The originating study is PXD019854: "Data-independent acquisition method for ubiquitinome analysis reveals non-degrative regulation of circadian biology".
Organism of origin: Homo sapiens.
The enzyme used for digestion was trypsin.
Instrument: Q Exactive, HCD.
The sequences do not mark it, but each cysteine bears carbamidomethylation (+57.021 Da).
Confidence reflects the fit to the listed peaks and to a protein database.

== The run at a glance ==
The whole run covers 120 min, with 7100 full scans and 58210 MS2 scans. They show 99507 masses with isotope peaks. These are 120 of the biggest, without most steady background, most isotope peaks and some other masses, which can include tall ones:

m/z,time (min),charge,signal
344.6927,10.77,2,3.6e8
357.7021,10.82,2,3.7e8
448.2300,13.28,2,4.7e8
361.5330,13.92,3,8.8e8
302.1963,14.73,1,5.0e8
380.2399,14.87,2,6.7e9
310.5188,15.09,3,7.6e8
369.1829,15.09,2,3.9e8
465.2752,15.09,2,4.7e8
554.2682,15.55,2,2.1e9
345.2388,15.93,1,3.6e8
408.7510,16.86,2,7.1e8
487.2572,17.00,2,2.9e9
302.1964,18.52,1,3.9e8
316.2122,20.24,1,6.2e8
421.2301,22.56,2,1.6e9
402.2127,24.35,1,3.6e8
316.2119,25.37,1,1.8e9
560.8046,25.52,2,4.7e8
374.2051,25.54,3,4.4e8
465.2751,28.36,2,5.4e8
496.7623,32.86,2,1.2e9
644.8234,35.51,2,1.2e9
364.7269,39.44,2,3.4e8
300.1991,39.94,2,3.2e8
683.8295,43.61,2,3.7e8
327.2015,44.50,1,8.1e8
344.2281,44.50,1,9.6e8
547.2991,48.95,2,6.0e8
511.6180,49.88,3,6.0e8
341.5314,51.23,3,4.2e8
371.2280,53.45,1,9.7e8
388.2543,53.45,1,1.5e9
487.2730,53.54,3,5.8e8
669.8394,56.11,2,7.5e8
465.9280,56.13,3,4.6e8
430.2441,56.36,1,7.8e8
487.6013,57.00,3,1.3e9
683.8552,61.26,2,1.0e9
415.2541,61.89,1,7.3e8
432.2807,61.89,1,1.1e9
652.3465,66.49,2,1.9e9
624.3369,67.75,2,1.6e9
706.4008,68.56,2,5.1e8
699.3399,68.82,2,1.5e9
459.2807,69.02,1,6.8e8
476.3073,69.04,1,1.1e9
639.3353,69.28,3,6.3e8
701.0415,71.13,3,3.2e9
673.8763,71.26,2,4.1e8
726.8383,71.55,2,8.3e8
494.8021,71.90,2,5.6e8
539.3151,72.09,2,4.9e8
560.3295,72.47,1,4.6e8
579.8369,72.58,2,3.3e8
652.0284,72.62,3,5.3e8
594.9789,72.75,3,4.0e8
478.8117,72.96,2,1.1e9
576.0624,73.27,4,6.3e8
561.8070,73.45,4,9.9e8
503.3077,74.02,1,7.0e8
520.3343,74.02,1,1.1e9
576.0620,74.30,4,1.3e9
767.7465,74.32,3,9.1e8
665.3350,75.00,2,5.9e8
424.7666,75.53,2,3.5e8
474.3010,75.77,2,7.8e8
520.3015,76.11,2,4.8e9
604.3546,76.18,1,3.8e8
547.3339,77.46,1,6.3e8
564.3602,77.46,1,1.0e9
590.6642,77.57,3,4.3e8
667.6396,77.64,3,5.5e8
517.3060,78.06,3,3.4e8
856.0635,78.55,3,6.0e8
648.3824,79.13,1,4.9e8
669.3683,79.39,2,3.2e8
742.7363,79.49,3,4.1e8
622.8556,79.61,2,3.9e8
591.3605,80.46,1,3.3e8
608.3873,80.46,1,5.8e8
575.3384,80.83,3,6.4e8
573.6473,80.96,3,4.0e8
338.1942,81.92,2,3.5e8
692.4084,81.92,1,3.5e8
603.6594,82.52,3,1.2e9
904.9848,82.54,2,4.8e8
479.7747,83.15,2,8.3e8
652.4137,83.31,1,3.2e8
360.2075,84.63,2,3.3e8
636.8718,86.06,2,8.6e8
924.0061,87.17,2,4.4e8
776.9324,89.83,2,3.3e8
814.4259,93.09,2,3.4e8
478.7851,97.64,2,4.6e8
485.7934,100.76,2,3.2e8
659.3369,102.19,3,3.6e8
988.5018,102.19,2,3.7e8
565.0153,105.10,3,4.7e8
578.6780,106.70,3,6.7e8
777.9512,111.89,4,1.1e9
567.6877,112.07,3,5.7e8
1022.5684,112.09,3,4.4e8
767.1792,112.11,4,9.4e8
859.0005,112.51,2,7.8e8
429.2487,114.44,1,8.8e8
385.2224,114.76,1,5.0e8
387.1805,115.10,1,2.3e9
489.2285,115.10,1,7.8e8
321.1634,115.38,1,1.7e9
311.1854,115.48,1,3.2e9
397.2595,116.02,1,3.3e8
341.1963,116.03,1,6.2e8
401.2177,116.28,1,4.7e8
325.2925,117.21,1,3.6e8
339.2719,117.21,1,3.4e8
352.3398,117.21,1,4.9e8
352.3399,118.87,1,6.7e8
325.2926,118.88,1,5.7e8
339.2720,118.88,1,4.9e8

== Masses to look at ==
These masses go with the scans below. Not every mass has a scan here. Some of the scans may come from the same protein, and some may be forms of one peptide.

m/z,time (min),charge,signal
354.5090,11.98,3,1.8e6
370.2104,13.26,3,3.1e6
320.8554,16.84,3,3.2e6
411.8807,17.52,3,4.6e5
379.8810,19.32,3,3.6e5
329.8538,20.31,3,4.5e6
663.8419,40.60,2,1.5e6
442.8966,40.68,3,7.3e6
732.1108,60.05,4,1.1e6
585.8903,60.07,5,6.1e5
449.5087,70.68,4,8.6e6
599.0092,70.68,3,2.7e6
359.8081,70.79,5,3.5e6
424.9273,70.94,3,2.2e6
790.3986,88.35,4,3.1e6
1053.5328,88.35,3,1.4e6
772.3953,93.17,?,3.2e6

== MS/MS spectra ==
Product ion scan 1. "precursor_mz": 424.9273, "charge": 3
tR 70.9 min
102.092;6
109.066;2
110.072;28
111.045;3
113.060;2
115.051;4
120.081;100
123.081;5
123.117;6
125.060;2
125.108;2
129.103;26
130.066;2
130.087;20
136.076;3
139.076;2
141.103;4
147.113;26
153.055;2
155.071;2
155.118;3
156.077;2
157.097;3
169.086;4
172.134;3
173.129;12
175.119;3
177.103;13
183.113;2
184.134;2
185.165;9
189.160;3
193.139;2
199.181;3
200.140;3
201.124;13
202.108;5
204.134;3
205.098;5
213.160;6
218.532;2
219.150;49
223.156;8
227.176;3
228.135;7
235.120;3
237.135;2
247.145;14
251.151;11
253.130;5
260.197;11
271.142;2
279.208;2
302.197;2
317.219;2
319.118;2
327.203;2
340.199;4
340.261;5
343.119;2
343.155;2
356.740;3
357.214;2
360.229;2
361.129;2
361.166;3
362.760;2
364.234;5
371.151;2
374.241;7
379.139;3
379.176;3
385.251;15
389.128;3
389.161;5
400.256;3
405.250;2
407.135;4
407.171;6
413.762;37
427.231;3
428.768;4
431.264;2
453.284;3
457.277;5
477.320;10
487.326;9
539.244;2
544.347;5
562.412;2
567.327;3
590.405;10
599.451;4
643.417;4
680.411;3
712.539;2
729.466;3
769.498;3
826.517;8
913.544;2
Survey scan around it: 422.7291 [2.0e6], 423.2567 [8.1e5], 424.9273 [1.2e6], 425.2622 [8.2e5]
Interpretation: FVLSPK[GG]INLK - firm
From: AP-4 complex subunit epsilon-1 (AP4E1, Q9UPM8)
Peak annotations: {"y_1": 147.113, "y_2": 260.197, "y_3": 374.241, "y_4": 487.326, "y_5": 729.466, "y_6": 826.517, "y_6^2": 413.762, "y_7": 913.544, "y_7^2": 457.277, "b_2": 247.145, "b_3": 360.229, "y_1-18": 129.103, "y_1-17": 130.087, "y_3-17": 357.214, "y_6-17^2": 405.250, "a_2": 219.150, "internal LS-28": 173.129, "internal LS-18": 183.113, "internal VL-28": 185.165, "internal IN-28": 200.140, "internal LS": 201.124, "internal VL": 213.160, "internal IN": 228.135, "internal PK[GG]": 340.199, "internal SPK[GG]": 427.231, "internal PK[GG]I": 453.284, "internal PK[GG]IN": 567.327, "internal PK[GG]INL": 680.411, "immonium F": 120.081}
Probably mixed in: HLILLIK/2 at m/z 425.30, with b_2 251.151, b_3 364.234, b_4 477.320, b_5 590.405, y_5 599.451, y_6 712.539

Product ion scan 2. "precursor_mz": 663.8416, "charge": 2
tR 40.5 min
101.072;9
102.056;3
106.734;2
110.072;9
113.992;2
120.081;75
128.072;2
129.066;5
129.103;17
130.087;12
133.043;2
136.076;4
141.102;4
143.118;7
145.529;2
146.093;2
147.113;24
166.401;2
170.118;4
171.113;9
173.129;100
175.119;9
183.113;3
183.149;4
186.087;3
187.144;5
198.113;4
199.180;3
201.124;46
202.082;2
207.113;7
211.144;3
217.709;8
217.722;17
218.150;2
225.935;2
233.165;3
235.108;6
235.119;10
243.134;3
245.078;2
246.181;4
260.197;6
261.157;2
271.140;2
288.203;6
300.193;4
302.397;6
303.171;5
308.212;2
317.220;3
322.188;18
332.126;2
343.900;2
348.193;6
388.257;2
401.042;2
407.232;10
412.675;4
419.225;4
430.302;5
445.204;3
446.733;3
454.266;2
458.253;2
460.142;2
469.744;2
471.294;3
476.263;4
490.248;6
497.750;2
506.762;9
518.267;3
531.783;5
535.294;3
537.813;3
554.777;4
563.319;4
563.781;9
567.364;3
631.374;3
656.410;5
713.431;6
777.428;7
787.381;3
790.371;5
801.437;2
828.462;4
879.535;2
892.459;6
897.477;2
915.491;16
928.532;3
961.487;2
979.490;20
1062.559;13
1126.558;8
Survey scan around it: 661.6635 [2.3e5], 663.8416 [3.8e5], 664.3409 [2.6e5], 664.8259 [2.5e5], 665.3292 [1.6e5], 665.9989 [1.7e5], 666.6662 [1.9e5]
Interpretation: SLFSDK[GG]QM[Oxidation]IK - firm
From: DNA replication licensing factor MCM4 (MCM4, P33991)
Peak annotations: {"y_1": 147.113, "y_2": 260.197, "y_3": 407.232, "y_4": 535.294, "y_5": 777.428, "y_6": 892.459, "y_6^2": 446.733, "y_7": 979.490, "y_7^2": 490.248, "y_8": 1126.558, "y_8^2": 563.781, "b_2": 201.124, "b_3": 348.193, "y_1-18": 129.103, "y_1-17": 130.087, "y_4-64": 471.294, "y_4-17": 518.267, "y_5-64": 713.431, "y_6-64": 828.462, "y_7-64": 915.491, "y_7-18": 961.487, "y_7-64^2": 458.253, "y_8-64": 1062.559, "y_8-64^2": 531.783, "y_8-18^2": 554.777, "b_2-18": 183.113, "a_2": 173.129, "internal FS-28": 207.113, "internal FS": 235.108, "internal SDK[GG]": 445.204, "immonium Q": 101.072, "immonium F": 120.081}

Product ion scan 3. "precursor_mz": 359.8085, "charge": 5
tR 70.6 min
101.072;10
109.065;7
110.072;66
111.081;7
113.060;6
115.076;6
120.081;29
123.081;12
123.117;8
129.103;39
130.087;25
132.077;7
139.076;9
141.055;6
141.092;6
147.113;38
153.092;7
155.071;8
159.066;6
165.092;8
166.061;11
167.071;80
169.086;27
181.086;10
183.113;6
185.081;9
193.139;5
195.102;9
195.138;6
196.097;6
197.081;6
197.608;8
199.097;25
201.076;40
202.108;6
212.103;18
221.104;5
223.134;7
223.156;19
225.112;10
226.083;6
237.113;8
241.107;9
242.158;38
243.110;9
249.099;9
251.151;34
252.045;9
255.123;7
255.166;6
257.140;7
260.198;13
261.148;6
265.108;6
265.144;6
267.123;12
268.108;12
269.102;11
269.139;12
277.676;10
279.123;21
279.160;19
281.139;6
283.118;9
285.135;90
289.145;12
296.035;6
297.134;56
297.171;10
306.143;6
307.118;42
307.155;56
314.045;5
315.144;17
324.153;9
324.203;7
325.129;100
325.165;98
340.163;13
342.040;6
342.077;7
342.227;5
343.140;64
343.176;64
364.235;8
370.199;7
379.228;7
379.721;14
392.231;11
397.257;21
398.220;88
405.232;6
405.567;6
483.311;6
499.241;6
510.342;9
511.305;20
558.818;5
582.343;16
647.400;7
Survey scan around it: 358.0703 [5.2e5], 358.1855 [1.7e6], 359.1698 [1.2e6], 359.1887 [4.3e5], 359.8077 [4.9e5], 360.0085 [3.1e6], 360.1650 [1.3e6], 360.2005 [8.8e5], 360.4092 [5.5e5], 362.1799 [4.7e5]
Interpretation: FHLIAPNQVQHIHIK - firm
From: AP-4 complex subunit epsilon-1 (AP4E1, Q9UPM8)
Peak annotations: {"y_1": 147.113, "y_2": 260.198, "y_3": 397.257, "y_4": 510.342, "y_5": 647.400, "y_5^2": 324.203, "y_9^2": 558.818, "y_10^3": 405.232, "b_2": 285.135, "b_3": 398.220, "b_4": 511.305, "b_5": 582.343, "y_1-18": 129.103, "y_1-17": 130.087, "y_6-17^2": 379.721, "b_2-18": 267.123, "a_2": 257.140, "a_4": 483.311, "internal PNQ": 340.163, "internal HLI": 364.235, "immonium Q": 101.072, "immonium H": 110.072, "immonium F": 120.081, "y_10^3 iso1": 405.567}

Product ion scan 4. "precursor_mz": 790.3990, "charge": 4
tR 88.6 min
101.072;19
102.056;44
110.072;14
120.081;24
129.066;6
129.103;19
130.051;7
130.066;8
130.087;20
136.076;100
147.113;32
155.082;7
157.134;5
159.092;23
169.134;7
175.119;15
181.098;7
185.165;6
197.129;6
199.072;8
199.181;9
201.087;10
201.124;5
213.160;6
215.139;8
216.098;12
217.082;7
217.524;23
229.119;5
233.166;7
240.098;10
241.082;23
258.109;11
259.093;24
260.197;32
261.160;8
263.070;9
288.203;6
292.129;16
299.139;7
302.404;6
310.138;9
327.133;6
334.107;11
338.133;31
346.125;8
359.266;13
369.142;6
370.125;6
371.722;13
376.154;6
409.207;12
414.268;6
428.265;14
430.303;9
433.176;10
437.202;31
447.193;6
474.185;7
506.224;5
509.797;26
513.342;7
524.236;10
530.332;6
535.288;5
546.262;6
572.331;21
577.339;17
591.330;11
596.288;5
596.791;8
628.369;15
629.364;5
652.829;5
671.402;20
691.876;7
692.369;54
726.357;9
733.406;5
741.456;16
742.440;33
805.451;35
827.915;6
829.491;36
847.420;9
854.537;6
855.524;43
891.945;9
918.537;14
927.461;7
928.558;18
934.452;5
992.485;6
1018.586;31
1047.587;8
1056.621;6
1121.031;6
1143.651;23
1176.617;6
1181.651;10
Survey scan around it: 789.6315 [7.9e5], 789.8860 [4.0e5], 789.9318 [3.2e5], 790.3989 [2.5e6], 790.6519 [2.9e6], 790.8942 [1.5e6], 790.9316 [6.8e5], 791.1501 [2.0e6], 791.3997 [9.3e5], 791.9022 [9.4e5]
Interpretation: LAHHLVALYYQSEEQAEEELLDM[Oxidation]AVLK - firm
From: DNA replication licensing factor MCM4 (MCM4, P33991)
Peak annotations: {"y_1": 147.113, "y_2": 260.197, "y_3": 359.266, "y_4": 430.303, "y_5": 577.339, "y_6": 692.369, "y_7": 805.451, "y_8": 918.537, "y_9": 1047.587, "y_10": 1176.617, "b_5": 572.331, "b_6": 671.402, "b_7": 742.440, "b_7^2": 371.722, "b_8": 855.524, "b_8^2": 428.265, "b_9": 1018.586, "b_9^2": 509.797, "b_10": 1181.651, "b_10^2": 591.330, "b_14^2": 827.915, "b_15^2": 891.945, "b_16^2": 927.461, "b_19^2": 1121.031, "y_1-18": 129.103, "y_1-17": 130.087, "y_5-64": 513.342, "y_6-64": 628.369, "y_7-64": 741.456, "y_8-64": 854.537, "a_2": 157.134, "internal LV-28": 185.165, "internal SE-18": 199.072, "internal AE": 201.087, "internal LD-28": 201.124, "internal LV": 213.160, "internal QS": 216.098, "internal SE": 217.082, "internal LD": 229.119, "internal EQ-18": 240.098, "internal EE-18": 241.082, "internal EQ": 258.109, "internal EE": 259.093, "internal DM[Oxidation]": 263.070, "internal YQ": 292.129, "internal YY-28": 299.139, "internal YY": 327.133, "internal DM[Oxidation]A": 334.107, "internal SEE": 346.125, "internal LDM[Oxidation]": 376.154, "internal DM[Oxidation]AV": 433.176, "internal LDM[Oxidation]A": 447.193, "internal QSEE": 474.185, "immonium Q": 101.072, "immonium E": 102.056, "immonium H": 110.072, "immonium Y": 136.076}

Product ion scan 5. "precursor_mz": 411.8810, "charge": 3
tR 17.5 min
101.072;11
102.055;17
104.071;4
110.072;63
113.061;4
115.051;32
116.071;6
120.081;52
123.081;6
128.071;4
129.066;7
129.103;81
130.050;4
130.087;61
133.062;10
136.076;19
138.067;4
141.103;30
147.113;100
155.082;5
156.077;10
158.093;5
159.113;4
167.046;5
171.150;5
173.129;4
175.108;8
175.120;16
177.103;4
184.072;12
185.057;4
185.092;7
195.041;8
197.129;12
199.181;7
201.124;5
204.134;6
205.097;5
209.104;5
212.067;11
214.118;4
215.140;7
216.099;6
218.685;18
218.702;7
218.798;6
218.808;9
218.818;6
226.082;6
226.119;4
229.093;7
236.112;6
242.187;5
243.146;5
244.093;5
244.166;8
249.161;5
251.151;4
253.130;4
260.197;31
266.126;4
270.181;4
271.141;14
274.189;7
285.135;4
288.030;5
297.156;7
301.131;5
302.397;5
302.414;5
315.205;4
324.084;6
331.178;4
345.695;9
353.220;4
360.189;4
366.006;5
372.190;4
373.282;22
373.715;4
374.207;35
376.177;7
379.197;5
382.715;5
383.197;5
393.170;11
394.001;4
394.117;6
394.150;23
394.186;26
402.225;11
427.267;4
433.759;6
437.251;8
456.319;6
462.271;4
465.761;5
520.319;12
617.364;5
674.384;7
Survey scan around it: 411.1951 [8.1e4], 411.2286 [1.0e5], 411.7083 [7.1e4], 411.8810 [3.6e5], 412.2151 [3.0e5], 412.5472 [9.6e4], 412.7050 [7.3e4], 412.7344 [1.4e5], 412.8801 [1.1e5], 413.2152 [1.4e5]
Interpretation: NNENK[GG]M[Oxidation]LLK - firm
From: mRNA cap guanine-N(7) methyltransferase (RNMT, O43148)
Peak annotations: {"y_1": 147.113, "y_2": 260.197, "y_3": 373.282, "y_4": 520.319, "b_2": 229.093, "y_1-18": 129.103, "y_1-17": 130.087, "y_2-18": 242.187, "y_4-64": 456.319, "b_2-17": 212.067, "immonium E": 102.055}

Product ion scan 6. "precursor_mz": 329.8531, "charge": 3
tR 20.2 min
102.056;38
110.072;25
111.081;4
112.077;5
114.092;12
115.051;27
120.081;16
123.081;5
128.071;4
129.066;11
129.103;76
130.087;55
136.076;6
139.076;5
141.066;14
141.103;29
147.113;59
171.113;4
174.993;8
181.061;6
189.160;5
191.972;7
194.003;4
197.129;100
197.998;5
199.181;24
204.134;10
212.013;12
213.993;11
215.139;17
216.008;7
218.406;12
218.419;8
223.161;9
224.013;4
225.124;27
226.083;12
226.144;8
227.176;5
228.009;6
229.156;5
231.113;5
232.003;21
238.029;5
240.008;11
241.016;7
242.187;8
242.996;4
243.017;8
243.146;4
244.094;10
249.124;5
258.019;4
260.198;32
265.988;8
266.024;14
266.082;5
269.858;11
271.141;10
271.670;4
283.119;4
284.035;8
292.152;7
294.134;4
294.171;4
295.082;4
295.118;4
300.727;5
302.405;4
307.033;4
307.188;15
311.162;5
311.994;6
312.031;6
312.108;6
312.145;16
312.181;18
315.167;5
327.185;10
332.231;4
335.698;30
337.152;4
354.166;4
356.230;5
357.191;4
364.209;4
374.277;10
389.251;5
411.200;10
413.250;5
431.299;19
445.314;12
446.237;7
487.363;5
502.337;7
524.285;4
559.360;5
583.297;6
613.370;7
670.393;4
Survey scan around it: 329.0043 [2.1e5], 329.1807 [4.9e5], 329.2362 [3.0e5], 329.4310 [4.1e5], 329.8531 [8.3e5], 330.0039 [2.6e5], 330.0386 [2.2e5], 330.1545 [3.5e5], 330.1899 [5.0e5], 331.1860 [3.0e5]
Interpretation: no confident match

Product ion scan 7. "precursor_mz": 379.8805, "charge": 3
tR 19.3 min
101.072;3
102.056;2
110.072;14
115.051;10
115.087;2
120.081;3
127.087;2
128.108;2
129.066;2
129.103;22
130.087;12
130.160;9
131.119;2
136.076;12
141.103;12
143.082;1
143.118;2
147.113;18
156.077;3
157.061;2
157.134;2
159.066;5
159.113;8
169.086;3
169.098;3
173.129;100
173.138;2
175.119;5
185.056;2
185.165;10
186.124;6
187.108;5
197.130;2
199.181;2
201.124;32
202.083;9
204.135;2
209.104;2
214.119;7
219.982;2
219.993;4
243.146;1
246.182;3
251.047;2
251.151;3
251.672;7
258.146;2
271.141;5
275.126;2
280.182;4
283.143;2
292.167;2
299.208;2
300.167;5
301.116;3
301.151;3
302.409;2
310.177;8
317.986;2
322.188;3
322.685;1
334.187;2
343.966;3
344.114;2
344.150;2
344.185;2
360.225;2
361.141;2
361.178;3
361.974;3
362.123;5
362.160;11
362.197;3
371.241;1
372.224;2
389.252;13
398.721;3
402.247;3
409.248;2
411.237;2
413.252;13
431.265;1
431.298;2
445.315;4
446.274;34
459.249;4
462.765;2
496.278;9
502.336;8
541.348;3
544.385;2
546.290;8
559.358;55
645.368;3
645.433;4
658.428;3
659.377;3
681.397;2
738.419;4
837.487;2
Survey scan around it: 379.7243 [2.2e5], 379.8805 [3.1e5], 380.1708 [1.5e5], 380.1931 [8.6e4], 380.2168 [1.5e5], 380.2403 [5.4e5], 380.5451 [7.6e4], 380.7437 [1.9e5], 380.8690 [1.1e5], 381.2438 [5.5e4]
Interpretation: VSNVK[GG]SVYK - good
From: DNA replication licensing factor MCM4 (MCM4, P33991)
Peak annotations: {"y_1": 147.113, "y_2": 310.177, "y_3": 409.248, "y_4": 496.278, "y_5": 738.419, "y_6": 837.487, "b_2": 187.108, "b_3": 301.151, "y_1-18": 129.103, "y_1-17": 130.087, "y_2-18": 292.167, "b_2-18": 169.098, "b_3-18": 283.143, "a_2": 159.113, "immonium Y": 136.076}

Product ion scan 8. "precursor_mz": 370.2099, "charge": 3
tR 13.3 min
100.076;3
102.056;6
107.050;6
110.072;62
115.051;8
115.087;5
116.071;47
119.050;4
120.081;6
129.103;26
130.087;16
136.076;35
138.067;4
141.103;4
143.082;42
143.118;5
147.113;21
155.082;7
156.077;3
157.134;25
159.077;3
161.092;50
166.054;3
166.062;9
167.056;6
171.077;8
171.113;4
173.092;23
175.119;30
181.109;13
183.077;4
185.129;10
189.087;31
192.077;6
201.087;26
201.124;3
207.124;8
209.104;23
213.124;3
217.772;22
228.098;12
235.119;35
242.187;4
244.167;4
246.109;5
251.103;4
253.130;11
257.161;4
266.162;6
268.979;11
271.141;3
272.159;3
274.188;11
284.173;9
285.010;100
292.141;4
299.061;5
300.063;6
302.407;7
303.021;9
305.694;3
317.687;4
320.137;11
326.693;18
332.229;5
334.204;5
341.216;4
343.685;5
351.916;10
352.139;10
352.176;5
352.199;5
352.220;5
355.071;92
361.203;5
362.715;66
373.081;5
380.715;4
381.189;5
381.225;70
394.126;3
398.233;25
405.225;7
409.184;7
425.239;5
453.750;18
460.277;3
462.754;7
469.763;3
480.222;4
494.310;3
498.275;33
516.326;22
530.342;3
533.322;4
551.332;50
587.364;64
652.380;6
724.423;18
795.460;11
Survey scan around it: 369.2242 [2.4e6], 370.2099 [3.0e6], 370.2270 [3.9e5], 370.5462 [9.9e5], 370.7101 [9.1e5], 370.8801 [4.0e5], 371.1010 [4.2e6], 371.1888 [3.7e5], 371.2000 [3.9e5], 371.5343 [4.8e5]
Interpretation: LAEAHAK[GG]VR - good
From: DNA replication licensing factor MCM4 (MCM4, P33991)
Peak annotations: {"y_1": 175.119, "y_2": 274.188, "y_3": 516.326, "y_4": 587.364, "y_5": 724.423, "y_5^2": 362.715, "y_6": 795.460, "y_6^2": 398.233, "y_7^2": 462.754, "y_8^2": 498.275, "b_2": 185.129, "y_2-17": 257.161, "y_7-18^2": 453.750, "a_2": 157.134, "internal AEAH": 409.184, "immonium E": 102.056, "immonium H": 110.072}

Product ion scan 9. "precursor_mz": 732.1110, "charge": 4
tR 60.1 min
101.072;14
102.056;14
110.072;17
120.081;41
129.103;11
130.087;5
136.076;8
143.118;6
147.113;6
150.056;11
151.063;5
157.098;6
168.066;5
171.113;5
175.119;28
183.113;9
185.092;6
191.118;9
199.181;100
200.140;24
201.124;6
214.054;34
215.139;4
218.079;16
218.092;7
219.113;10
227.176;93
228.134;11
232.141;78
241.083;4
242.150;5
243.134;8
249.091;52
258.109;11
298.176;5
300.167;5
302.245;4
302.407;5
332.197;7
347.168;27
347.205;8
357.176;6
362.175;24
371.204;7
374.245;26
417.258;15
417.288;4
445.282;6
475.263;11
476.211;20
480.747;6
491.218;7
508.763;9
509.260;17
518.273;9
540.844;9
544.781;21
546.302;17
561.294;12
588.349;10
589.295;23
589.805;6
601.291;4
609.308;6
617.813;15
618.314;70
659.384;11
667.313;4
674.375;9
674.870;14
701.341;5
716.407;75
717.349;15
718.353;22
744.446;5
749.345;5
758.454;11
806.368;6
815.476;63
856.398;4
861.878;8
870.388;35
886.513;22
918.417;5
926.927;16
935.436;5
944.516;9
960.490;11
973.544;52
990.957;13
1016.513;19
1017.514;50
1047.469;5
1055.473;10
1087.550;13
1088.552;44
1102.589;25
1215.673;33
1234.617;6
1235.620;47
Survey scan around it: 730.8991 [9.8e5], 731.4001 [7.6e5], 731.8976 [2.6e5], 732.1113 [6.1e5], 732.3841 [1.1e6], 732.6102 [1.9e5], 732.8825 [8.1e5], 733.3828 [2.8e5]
Interpretation: NLEEGHSSTVAAHYNELQEVGLEK[GG]R as its M+1 isotope - firm
From: mRNA cap guanine-N(7) methyltransferase (RNMT, O43148)
Peak annotations: {"y_1": 175.119, "y_2": 417.258, "y_3": 546.302, "y_4": 659.384, "y_5": 716.407, "y_6": 815.476, "y_7": 944.516, "b_2": 228.134, "b_3": 357.176, "b_13^2": 667.313, "b_16^2": 870.388, "b_17^2": 926.927, "b_18^2": 990.957, "b_19^2": 1055.473, "b_16-17^2": 861.878, "b_17-17^2": 918.417, "a_2": 200.140, "internal VAA": 242.150, "immonium Q": 101.072, "immonium E": 102.056, "immonium H": 110.072, "immonium Y": 136.076}

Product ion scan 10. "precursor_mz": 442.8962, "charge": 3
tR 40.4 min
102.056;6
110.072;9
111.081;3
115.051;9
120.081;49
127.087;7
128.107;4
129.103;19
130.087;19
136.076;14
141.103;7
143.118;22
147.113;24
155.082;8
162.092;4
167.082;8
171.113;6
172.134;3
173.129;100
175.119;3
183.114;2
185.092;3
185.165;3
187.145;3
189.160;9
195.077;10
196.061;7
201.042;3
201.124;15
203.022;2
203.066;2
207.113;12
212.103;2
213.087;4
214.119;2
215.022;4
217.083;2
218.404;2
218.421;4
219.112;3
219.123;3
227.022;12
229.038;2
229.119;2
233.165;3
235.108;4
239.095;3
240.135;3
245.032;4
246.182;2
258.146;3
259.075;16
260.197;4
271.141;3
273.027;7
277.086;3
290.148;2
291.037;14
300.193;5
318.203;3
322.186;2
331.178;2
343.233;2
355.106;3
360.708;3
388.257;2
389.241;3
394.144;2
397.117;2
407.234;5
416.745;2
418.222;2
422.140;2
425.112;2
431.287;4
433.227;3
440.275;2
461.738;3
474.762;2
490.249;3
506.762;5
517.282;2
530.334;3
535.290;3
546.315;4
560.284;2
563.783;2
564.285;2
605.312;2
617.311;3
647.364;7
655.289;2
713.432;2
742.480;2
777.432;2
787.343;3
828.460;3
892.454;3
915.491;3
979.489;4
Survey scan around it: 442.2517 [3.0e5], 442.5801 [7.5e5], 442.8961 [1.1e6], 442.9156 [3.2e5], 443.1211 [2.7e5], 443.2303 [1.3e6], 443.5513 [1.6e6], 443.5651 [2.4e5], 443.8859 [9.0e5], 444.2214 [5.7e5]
Same neutral mass as scan 2, at another charge and at about the same time. Recurring here: that scan's y_2, y_3, y_4, y_5, y_6, y_7, y_7^2 and y_8^2.
Interpretation: SLFSDK[GG]QM[Oxidation]IK - firm
From: DNA replication licensing factor MCM4 (MCM4, P33991)
Peak annotations: {"y_1": 147.113, "y_2": 260.197, "y_3": 407.234, "y_4": 535.290, "y_5": 777.432, "y_6": 892.454, "y_7": 979.489, "y_7^2": 490.249, "y_8^2": 563.783, "b_2": 201.124, "y_1-18": 129.103, "y_1-17": 130.087, "y_3-64": 343.233, "y_4-18": 517.282, "y_5-64": 713.432, "y_6-64": 828.460, "y_7-64": 915.491, "b_2-18": 183.114, "a_2": 173.129, "immonium F": 120.081, "y_8^2 iso1": 564.285}

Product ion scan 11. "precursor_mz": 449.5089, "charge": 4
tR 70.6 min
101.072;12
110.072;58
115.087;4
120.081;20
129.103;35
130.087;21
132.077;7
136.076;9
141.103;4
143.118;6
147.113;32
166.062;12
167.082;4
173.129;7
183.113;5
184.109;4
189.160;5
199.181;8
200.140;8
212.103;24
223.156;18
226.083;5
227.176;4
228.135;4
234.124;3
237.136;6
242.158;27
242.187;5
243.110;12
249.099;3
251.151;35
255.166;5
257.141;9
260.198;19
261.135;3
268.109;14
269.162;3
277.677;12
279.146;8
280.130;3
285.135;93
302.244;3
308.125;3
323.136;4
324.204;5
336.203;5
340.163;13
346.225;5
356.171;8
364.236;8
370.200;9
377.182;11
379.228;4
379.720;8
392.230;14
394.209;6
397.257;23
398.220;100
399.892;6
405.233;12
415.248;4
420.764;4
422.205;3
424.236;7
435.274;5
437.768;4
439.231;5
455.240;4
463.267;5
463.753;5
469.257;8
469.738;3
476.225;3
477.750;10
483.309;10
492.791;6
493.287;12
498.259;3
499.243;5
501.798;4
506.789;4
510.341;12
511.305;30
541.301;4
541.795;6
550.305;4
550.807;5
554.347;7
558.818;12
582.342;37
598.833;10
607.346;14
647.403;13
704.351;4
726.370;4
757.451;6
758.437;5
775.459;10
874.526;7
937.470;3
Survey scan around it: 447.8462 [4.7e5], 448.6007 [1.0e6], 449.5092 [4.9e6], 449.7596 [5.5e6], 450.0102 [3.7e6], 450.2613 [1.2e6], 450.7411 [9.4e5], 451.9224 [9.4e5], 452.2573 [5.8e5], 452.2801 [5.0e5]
Same neutral mass as scan 3, at another charge and at about the same time. The peaks in common include that scan's y_1, y_2, y_3, y_4, y_5, y_5^2, y_9^2 and y_10^3.
Interpretation: FHLIAPNQVQHIHIK - firm
From: AP-4 complex subunit epsilon-1 (AP4E1, Q9UPM8)
Peak annotations: {"y_1": 147.113, "y_2": 260.198, "y_3": 397.257, "y_4": 510.341, "y_5": 647.403, "y_5^2": 324.204, "y_6": 775.459, "y_7": 874.526, "y_7^2": 437.768, "y_8^2": 501.798, "y_9^2": 558.818, "y_10^2": 607.346, "y_10^3": 405.233, "b_2": 285.135, "b_3": 398.220, "b_4": 511.305, "b_5": 582.342, "b_14^3": 550.305, "y_1-18": 129.103, "y_1-17": 130.087, "y_2-18": 242.187, "y_6-17": 758.437, "y_6-17^2": 379.720, "y_10-17^2": 598.833, "a_2": 257.141, "a_4": 483.309, "a_5": 554.347, "internal PN-28": 184.109, "internal LI-28": 199.181, "internal QV-28": 200.140, "internal PN": 212.103, "internal HL-28": 223.156, "internal LI": 227.176, "internal QV": 228.135, "internal NQ": 243.110, "internal HL": 251.151, "internal PNQ": 340.163, "internal HLI": 364.236, "internal HLIA": 435.274, "internal PNQV": 439.231, "internal PNQVQH": 704.351, "immonium Q": 101.072, "immonium H": 110.072, "immonium F": 120.081}

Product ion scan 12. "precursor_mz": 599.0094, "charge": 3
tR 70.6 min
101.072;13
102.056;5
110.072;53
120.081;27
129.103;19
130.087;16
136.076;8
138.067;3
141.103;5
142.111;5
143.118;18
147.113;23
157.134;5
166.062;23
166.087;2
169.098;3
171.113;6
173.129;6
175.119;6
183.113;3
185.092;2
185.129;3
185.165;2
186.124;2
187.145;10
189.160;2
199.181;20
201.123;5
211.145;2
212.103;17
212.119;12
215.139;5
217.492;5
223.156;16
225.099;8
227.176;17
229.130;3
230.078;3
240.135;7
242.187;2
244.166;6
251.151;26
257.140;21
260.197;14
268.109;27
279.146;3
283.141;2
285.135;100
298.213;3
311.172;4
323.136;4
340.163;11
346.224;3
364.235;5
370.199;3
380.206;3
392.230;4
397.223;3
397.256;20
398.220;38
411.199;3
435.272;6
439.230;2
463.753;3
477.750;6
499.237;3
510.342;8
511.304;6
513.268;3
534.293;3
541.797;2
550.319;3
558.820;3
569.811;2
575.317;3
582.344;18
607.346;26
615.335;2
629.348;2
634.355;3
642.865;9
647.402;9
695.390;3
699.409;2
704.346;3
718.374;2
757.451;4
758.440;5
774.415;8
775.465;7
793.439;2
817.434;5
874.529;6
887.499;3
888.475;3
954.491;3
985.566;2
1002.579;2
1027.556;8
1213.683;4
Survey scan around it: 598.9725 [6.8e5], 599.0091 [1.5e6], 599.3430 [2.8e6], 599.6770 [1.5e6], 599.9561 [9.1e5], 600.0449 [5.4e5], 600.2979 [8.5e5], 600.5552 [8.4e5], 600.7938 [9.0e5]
The same neutral mass as scan 11, in a different charge state and at about the same time. The peaks in common include scan 11's y_2, y_3, y_4, y_5, y_6, y_7, y_9^2 and y_10^2.
Interpretation: FHLIAPNQVQHIHIK - firm
From: AP-4 complex subunit epsilon-1 (AP4E1, Q9UPM8)
Peak annotations: {"y_1": 147.113, "y_2": 260.197, "y_3": 397.256, "y_4": 510.342, "y_5": 647.402, "y_6": 775.465, "y_7": 874.529, "y_8": 1002.579, "y_9^2": 558.820, "y_10": 1213.683, "y_10^2": 607.346, "y_11^2": 642.865, "y_12^2": 699.409, "b_2": 285.135, "b_3": 398.220, "b_4": 511.304, "b_5": 582.344, "b_7": 793.439, "b_7^2": 397.223, "y_1-18": 129.103, "y_1-17": 130.087, "y_2-18": 242.187, "y_6-17": 758.440, "y_8-17": 985.566, "y_11-17^2": 634.355, "b_3-18": 380.206, "a_2": 257.140, "internal AP-28": 141.103, "internal IA-28": 157.134, "internal AP": 169.098, "internal IA": 185.129, "internal LI-28": 199.181, "internal PN": 212.103, "internal HL-28": 223.156, "internal LI": 227.176, "internal HL": 251.151, "internal APN": 283.141, "internal LIA": 298.213, "internal PNQ": 340.163, "internal HLI": 364.235, "internal APNQ": 411.199, "internal HLIA": 435.272, "internal PNQV": 439.230, "internal PNQVQH": 704.346, "immonium Q": 101.072, "immonium H": 110.072, "immonium F": 120.081}

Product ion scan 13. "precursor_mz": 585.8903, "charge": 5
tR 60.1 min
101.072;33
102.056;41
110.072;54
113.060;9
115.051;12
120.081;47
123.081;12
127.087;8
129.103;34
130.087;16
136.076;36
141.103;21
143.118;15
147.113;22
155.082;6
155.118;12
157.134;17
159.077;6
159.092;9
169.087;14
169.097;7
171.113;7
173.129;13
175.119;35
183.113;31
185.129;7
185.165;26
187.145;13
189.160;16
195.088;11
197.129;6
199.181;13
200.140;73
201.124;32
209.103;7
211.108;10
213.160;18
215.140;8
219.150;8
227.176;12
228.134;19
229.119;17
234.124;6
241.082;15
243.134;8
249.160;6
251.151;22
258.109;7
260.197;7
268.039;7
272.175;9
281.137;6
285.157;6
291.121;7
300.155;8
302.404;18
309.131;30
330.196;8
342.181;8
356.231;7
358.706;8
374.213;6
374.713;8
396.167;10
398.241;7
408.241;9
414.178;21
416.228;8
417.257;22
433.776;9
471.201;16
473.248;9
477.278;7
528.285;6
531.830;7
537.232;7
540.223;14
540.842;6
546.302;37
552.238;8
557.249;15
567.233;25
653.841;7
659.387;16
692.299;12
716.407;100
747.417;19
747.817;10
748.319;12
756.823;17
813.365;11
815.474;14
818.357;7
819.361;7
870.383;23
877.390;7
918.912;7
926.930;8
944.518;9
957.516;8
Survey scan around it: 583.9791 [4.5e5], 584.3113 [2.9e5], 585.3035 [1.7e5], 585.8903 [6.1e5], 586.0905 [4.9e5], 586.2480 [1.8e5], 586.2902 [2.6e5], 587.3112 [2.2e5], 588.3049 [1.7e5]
Interpretation: NLEEGHSSTVAAHYNELQEVGLEK[GG]R as its M+1 isotope - good
From: mRNA cap guanine-N(7) methyltransferase (RNMT, O43148)
Peak annotations: {"y_1": 175.119, "y_2": 417.257, "y_3": 546.302, "y_4": 659.387, "y_4^2": 330.196, "y_5": 716.407, "y_5^2": 358.706, "y_6": 815.474, "y_6^2": 408.241, "y_7": 944.518, "b_2": 228.134, "b_16^2": 870.383, "b_17^2": 926.930, "y_3-18": 528.285, "b_2-17": 211.108, "a_2": 200.140, "internal GLE": 300.155, "immonium Q": 101.072, "immonium E": 102.056, "immonium H": 110.072, "immonium Y": 136.076}

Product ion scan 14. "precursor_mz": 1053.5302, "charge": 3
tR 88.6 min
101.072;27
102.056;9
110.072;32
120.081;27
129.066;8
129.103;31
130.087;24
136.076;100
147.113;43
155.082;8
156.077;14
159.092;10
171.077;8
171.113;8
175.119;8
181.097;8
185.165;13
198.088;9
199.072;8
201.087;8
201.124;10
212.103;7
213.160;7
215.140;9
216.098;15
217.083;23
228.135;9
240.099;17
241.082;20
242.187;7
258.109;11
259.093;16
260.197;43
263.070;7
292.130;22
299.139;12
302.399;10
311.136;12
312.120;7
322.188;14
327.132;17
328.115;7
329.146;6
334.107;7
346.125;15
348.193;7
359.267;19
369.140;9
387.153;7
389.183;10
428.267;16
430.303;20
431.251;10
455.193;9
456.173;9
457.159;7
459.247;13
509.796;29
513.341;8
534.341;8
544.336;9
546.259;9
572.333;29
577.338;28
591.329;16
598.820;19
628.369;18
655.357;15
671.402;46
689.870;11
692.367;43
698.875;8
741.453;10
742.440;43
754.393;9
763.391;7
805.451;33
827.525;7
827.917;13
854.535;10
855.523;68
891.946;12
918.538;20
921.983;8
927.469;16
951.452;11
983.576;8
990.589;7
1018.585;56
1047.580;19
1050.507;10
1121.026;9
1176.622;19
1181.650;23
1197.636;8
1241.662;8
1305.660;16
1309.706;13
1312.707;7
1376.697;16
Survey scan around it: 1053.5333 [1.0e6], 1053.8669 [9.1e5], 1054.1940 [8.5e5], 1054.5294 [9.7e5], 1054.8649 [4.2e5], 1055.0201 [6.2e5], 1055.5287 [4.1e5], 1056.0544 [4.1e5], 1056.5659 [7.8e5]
The same neutral mass as scan 4, in a different charge state and at about the same time. The peaks in common include scan 4's y_3, y_4, y_5, y_6, y_7, y_8, y_9 and y_10.
Interpretation: LAHHLVALYYQSEEQAEEELLDM[Oxidation]AVLK - firm
From: DNA replication licensing factor MCM4 (MCM4, P33991)
Peak annotations: {"y_1": 147.113, "y_2": 260.197, "y_3": 359.267, "y_4": 430.303, "y_5": 577.338, "y_6": 692.367, "y_7": 805.451, "y_8": 918.538, "y_9": 1047.580, "y_10": 1176.622, "y_11": 1305.660, "y_12": 1376.697, "b_3": 322.188, "b_4": 459.247, "b_5": 572.333, "b_6": 671.402, "b_7": 742.440, "b_8": 855.523, "b_8^2": 428.267, "b_9": 1018.585, "b_9^2": 509.796, "b_10": 1181.650, "b_10^2": 591.329, "b_11": 1309.706, "b_11^2": 655.357, "b_12^2": 698.875, "b_13^2": 763.391, "b_14^2": 827.917, "b_15^2": 891.946, "b_16^2": 927.469, "b_19^2": 1121.026, "y_1-18": 129.103, "y_1-17": 130.087, "y_2-18": 242.187, "y_5-64": 513.341, "y_6-64": 628.369, "y_7-64": 741.453, "y_8-64": 854.535, "y_9-64": 983.576, "y_11-64": 1241.662, "y_12-64": 1312.707, "b_12-18^2": 689.870, "b_13-18^2": 754.393, "a_4": 431.251, "a_5": 544.336, "a_8": 827.525, "a_9": 990.589, "internal VA": 171.113, "internal LV-28": 185.165, "internal QS-18": 198.088, "internal SE-18": 199.072, "internal AE": 201.087, "internal LV": 213.160, "internal QS": 216.098, "internal SE": 217.083, "internal EQ-18": 240.099, "internal EE-18": 241.082, "internal EQ": 258.109, "internal EE": 259.093, "internal DM[Oxidation]": 263.070, "internal YQ": 292.130, "internal YY-28": 299.139, "internal EQA-18": 311.136, "internal YY": 327.132, "internal SEE-18": 328.115, "internal EQA": 329.146, "internal DM[Oxidation]A": 334.107, "internal SEE": 346.125, "internal ALY": 348.193, "internal EEQ-18": 369.140, "internal EEQ": 387.153, "internal YYQ": 455.193, "immonium Q": 101.072, "immonium E": 102.056, "immonium H": 110.072, "immonium Y": 136.076}

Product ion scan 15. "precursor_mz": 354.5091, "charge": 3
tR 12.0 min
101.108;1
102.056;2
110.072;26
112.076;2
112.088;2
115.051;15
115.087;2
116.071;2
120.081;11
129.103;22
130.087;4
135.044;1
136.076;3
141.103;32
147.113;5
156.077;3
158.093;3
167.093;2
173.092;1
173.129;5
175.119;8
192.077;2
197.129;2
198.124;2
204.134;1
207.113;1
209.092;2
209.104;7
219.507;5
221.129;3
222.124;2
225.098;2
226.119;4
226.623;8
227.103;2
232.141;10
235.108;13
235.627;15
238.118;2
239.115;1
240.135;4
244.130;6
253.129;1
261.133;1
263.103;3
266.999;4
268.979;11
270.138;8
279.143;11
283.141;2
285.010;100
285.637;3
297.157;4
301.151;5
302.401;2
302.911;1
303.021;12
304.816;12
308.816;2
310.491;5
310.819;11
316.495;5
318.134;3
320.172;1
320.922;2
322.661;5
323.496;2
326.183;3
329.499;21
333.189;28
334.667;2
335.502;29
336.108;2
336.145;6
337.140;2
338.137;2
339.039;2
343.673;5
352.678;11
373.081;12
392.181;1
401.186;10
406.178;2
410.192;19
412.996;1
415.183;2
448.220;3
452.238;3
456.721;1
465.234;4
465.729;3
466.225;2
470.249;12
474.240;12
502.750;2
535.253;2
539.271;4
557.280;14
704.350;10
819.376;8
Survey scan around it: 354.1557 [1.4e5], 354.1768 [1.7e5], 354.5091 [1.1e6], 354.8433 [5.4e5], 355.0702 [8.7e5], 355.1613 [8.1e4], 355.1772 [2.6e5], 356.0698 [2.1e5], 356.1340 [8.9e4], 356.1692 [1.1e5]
Interpretation: K[GG]DFSHTGR - firm
From: DNA replication licensing factor MCM4 (MCM4, P33991)
Peak annotations: {"y_1": 175.119, "y_2": 232.141, "y_3": 333.189, "y_4": 470.249, "y_4^2": 235.627, "y_5": 557.280, "y_5^2": 279.143, "y_6": 704.350, "y_6^2": 352.678, "y_7": 819.376, "y_7^2": 410.192, "y_1-17": 158.093, "y_4-18": 452.238, "y_4-18^2": 226.623, "y_5-18": 539.271, "y_5-18^2": 270.138, "y_6-18^2": 343.673, "y_7-18^2": 401.186, "immonium H": 110.072, "immonium R-17": 112.088, "immonium F": 120.081}

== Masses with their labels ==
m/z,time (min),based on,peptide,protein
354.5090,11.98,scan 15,K[GG]DFSHTGR,MCM4
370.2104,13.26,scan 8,LAEAHAK[GG]VR,MCM4
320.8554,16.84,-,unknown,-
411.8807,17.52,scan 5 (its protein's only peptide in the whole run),NNENK[GG]M[Oxidation]LLK,RNMT (rests on one peptide)
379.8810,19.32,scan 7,VSNVK[GG]SVYK,MCM4
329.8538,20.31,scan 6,unknown,-
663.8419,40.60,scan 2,SLFSDK[GG]QM[Oxidation]IK,MCM4
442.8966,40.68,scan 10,SLFSDK[GG]QM[Oxidation]IK,MCM4
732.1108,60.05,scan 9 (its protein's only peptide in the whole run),NLEEGHSSTVAAHYNELQEVGLEK[GG]R as its M+1 isotope,RNMT (rests on one peptide)
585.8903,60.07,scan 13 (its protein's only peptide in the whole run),NLEEGHSSTVAAHYNELQEVGLEK[GG]R as its M+1 isotope,RNMT (rests on one peptide)
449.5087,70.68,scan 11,FHLIAPNQVQHIHIK,AP4E1
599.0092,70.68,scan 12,FHLIAPNQVQHIHIK,AP4E1
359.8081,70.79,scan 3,FHLIAPNQVQHIHIK,AP4E1
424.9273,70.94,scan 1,FVLSPK[GG]INLK,AP4E1
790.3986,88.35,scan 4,LAHHLVALYYQSEEQAEEELLDM[Oxidation]AVLK,MCM4
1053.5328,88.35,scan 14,LAHHLVALYYQSEEQAEEELLDM[Oxidation]AVLK,MCM4
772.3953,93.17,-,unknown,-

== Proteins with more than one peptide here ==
- Scans 1, 3, 11 and 12: 2 peptides of AP-4 complex subunit epsilon-1 (AP4E1, Q9UPM8). These scans cover residues 195-209 and 344-353 of its 1137 residues.
- Scans 2, 4, 7, 8, 10, 14 and 15: 5 peptides of DNA replication licensing factor MCM4 (MCM4, P33991). These scans cover residues 344-353, 405-413, 490-497, 662-688 and 740-748 of its 863 residues.
- Scans 5, 9 and 13: 2 peptides of mRNA cap guanine-N(7) methyltransferase (RNMT, O43148). These scans cover residues 140-164 and 405-413 of its 476 residues.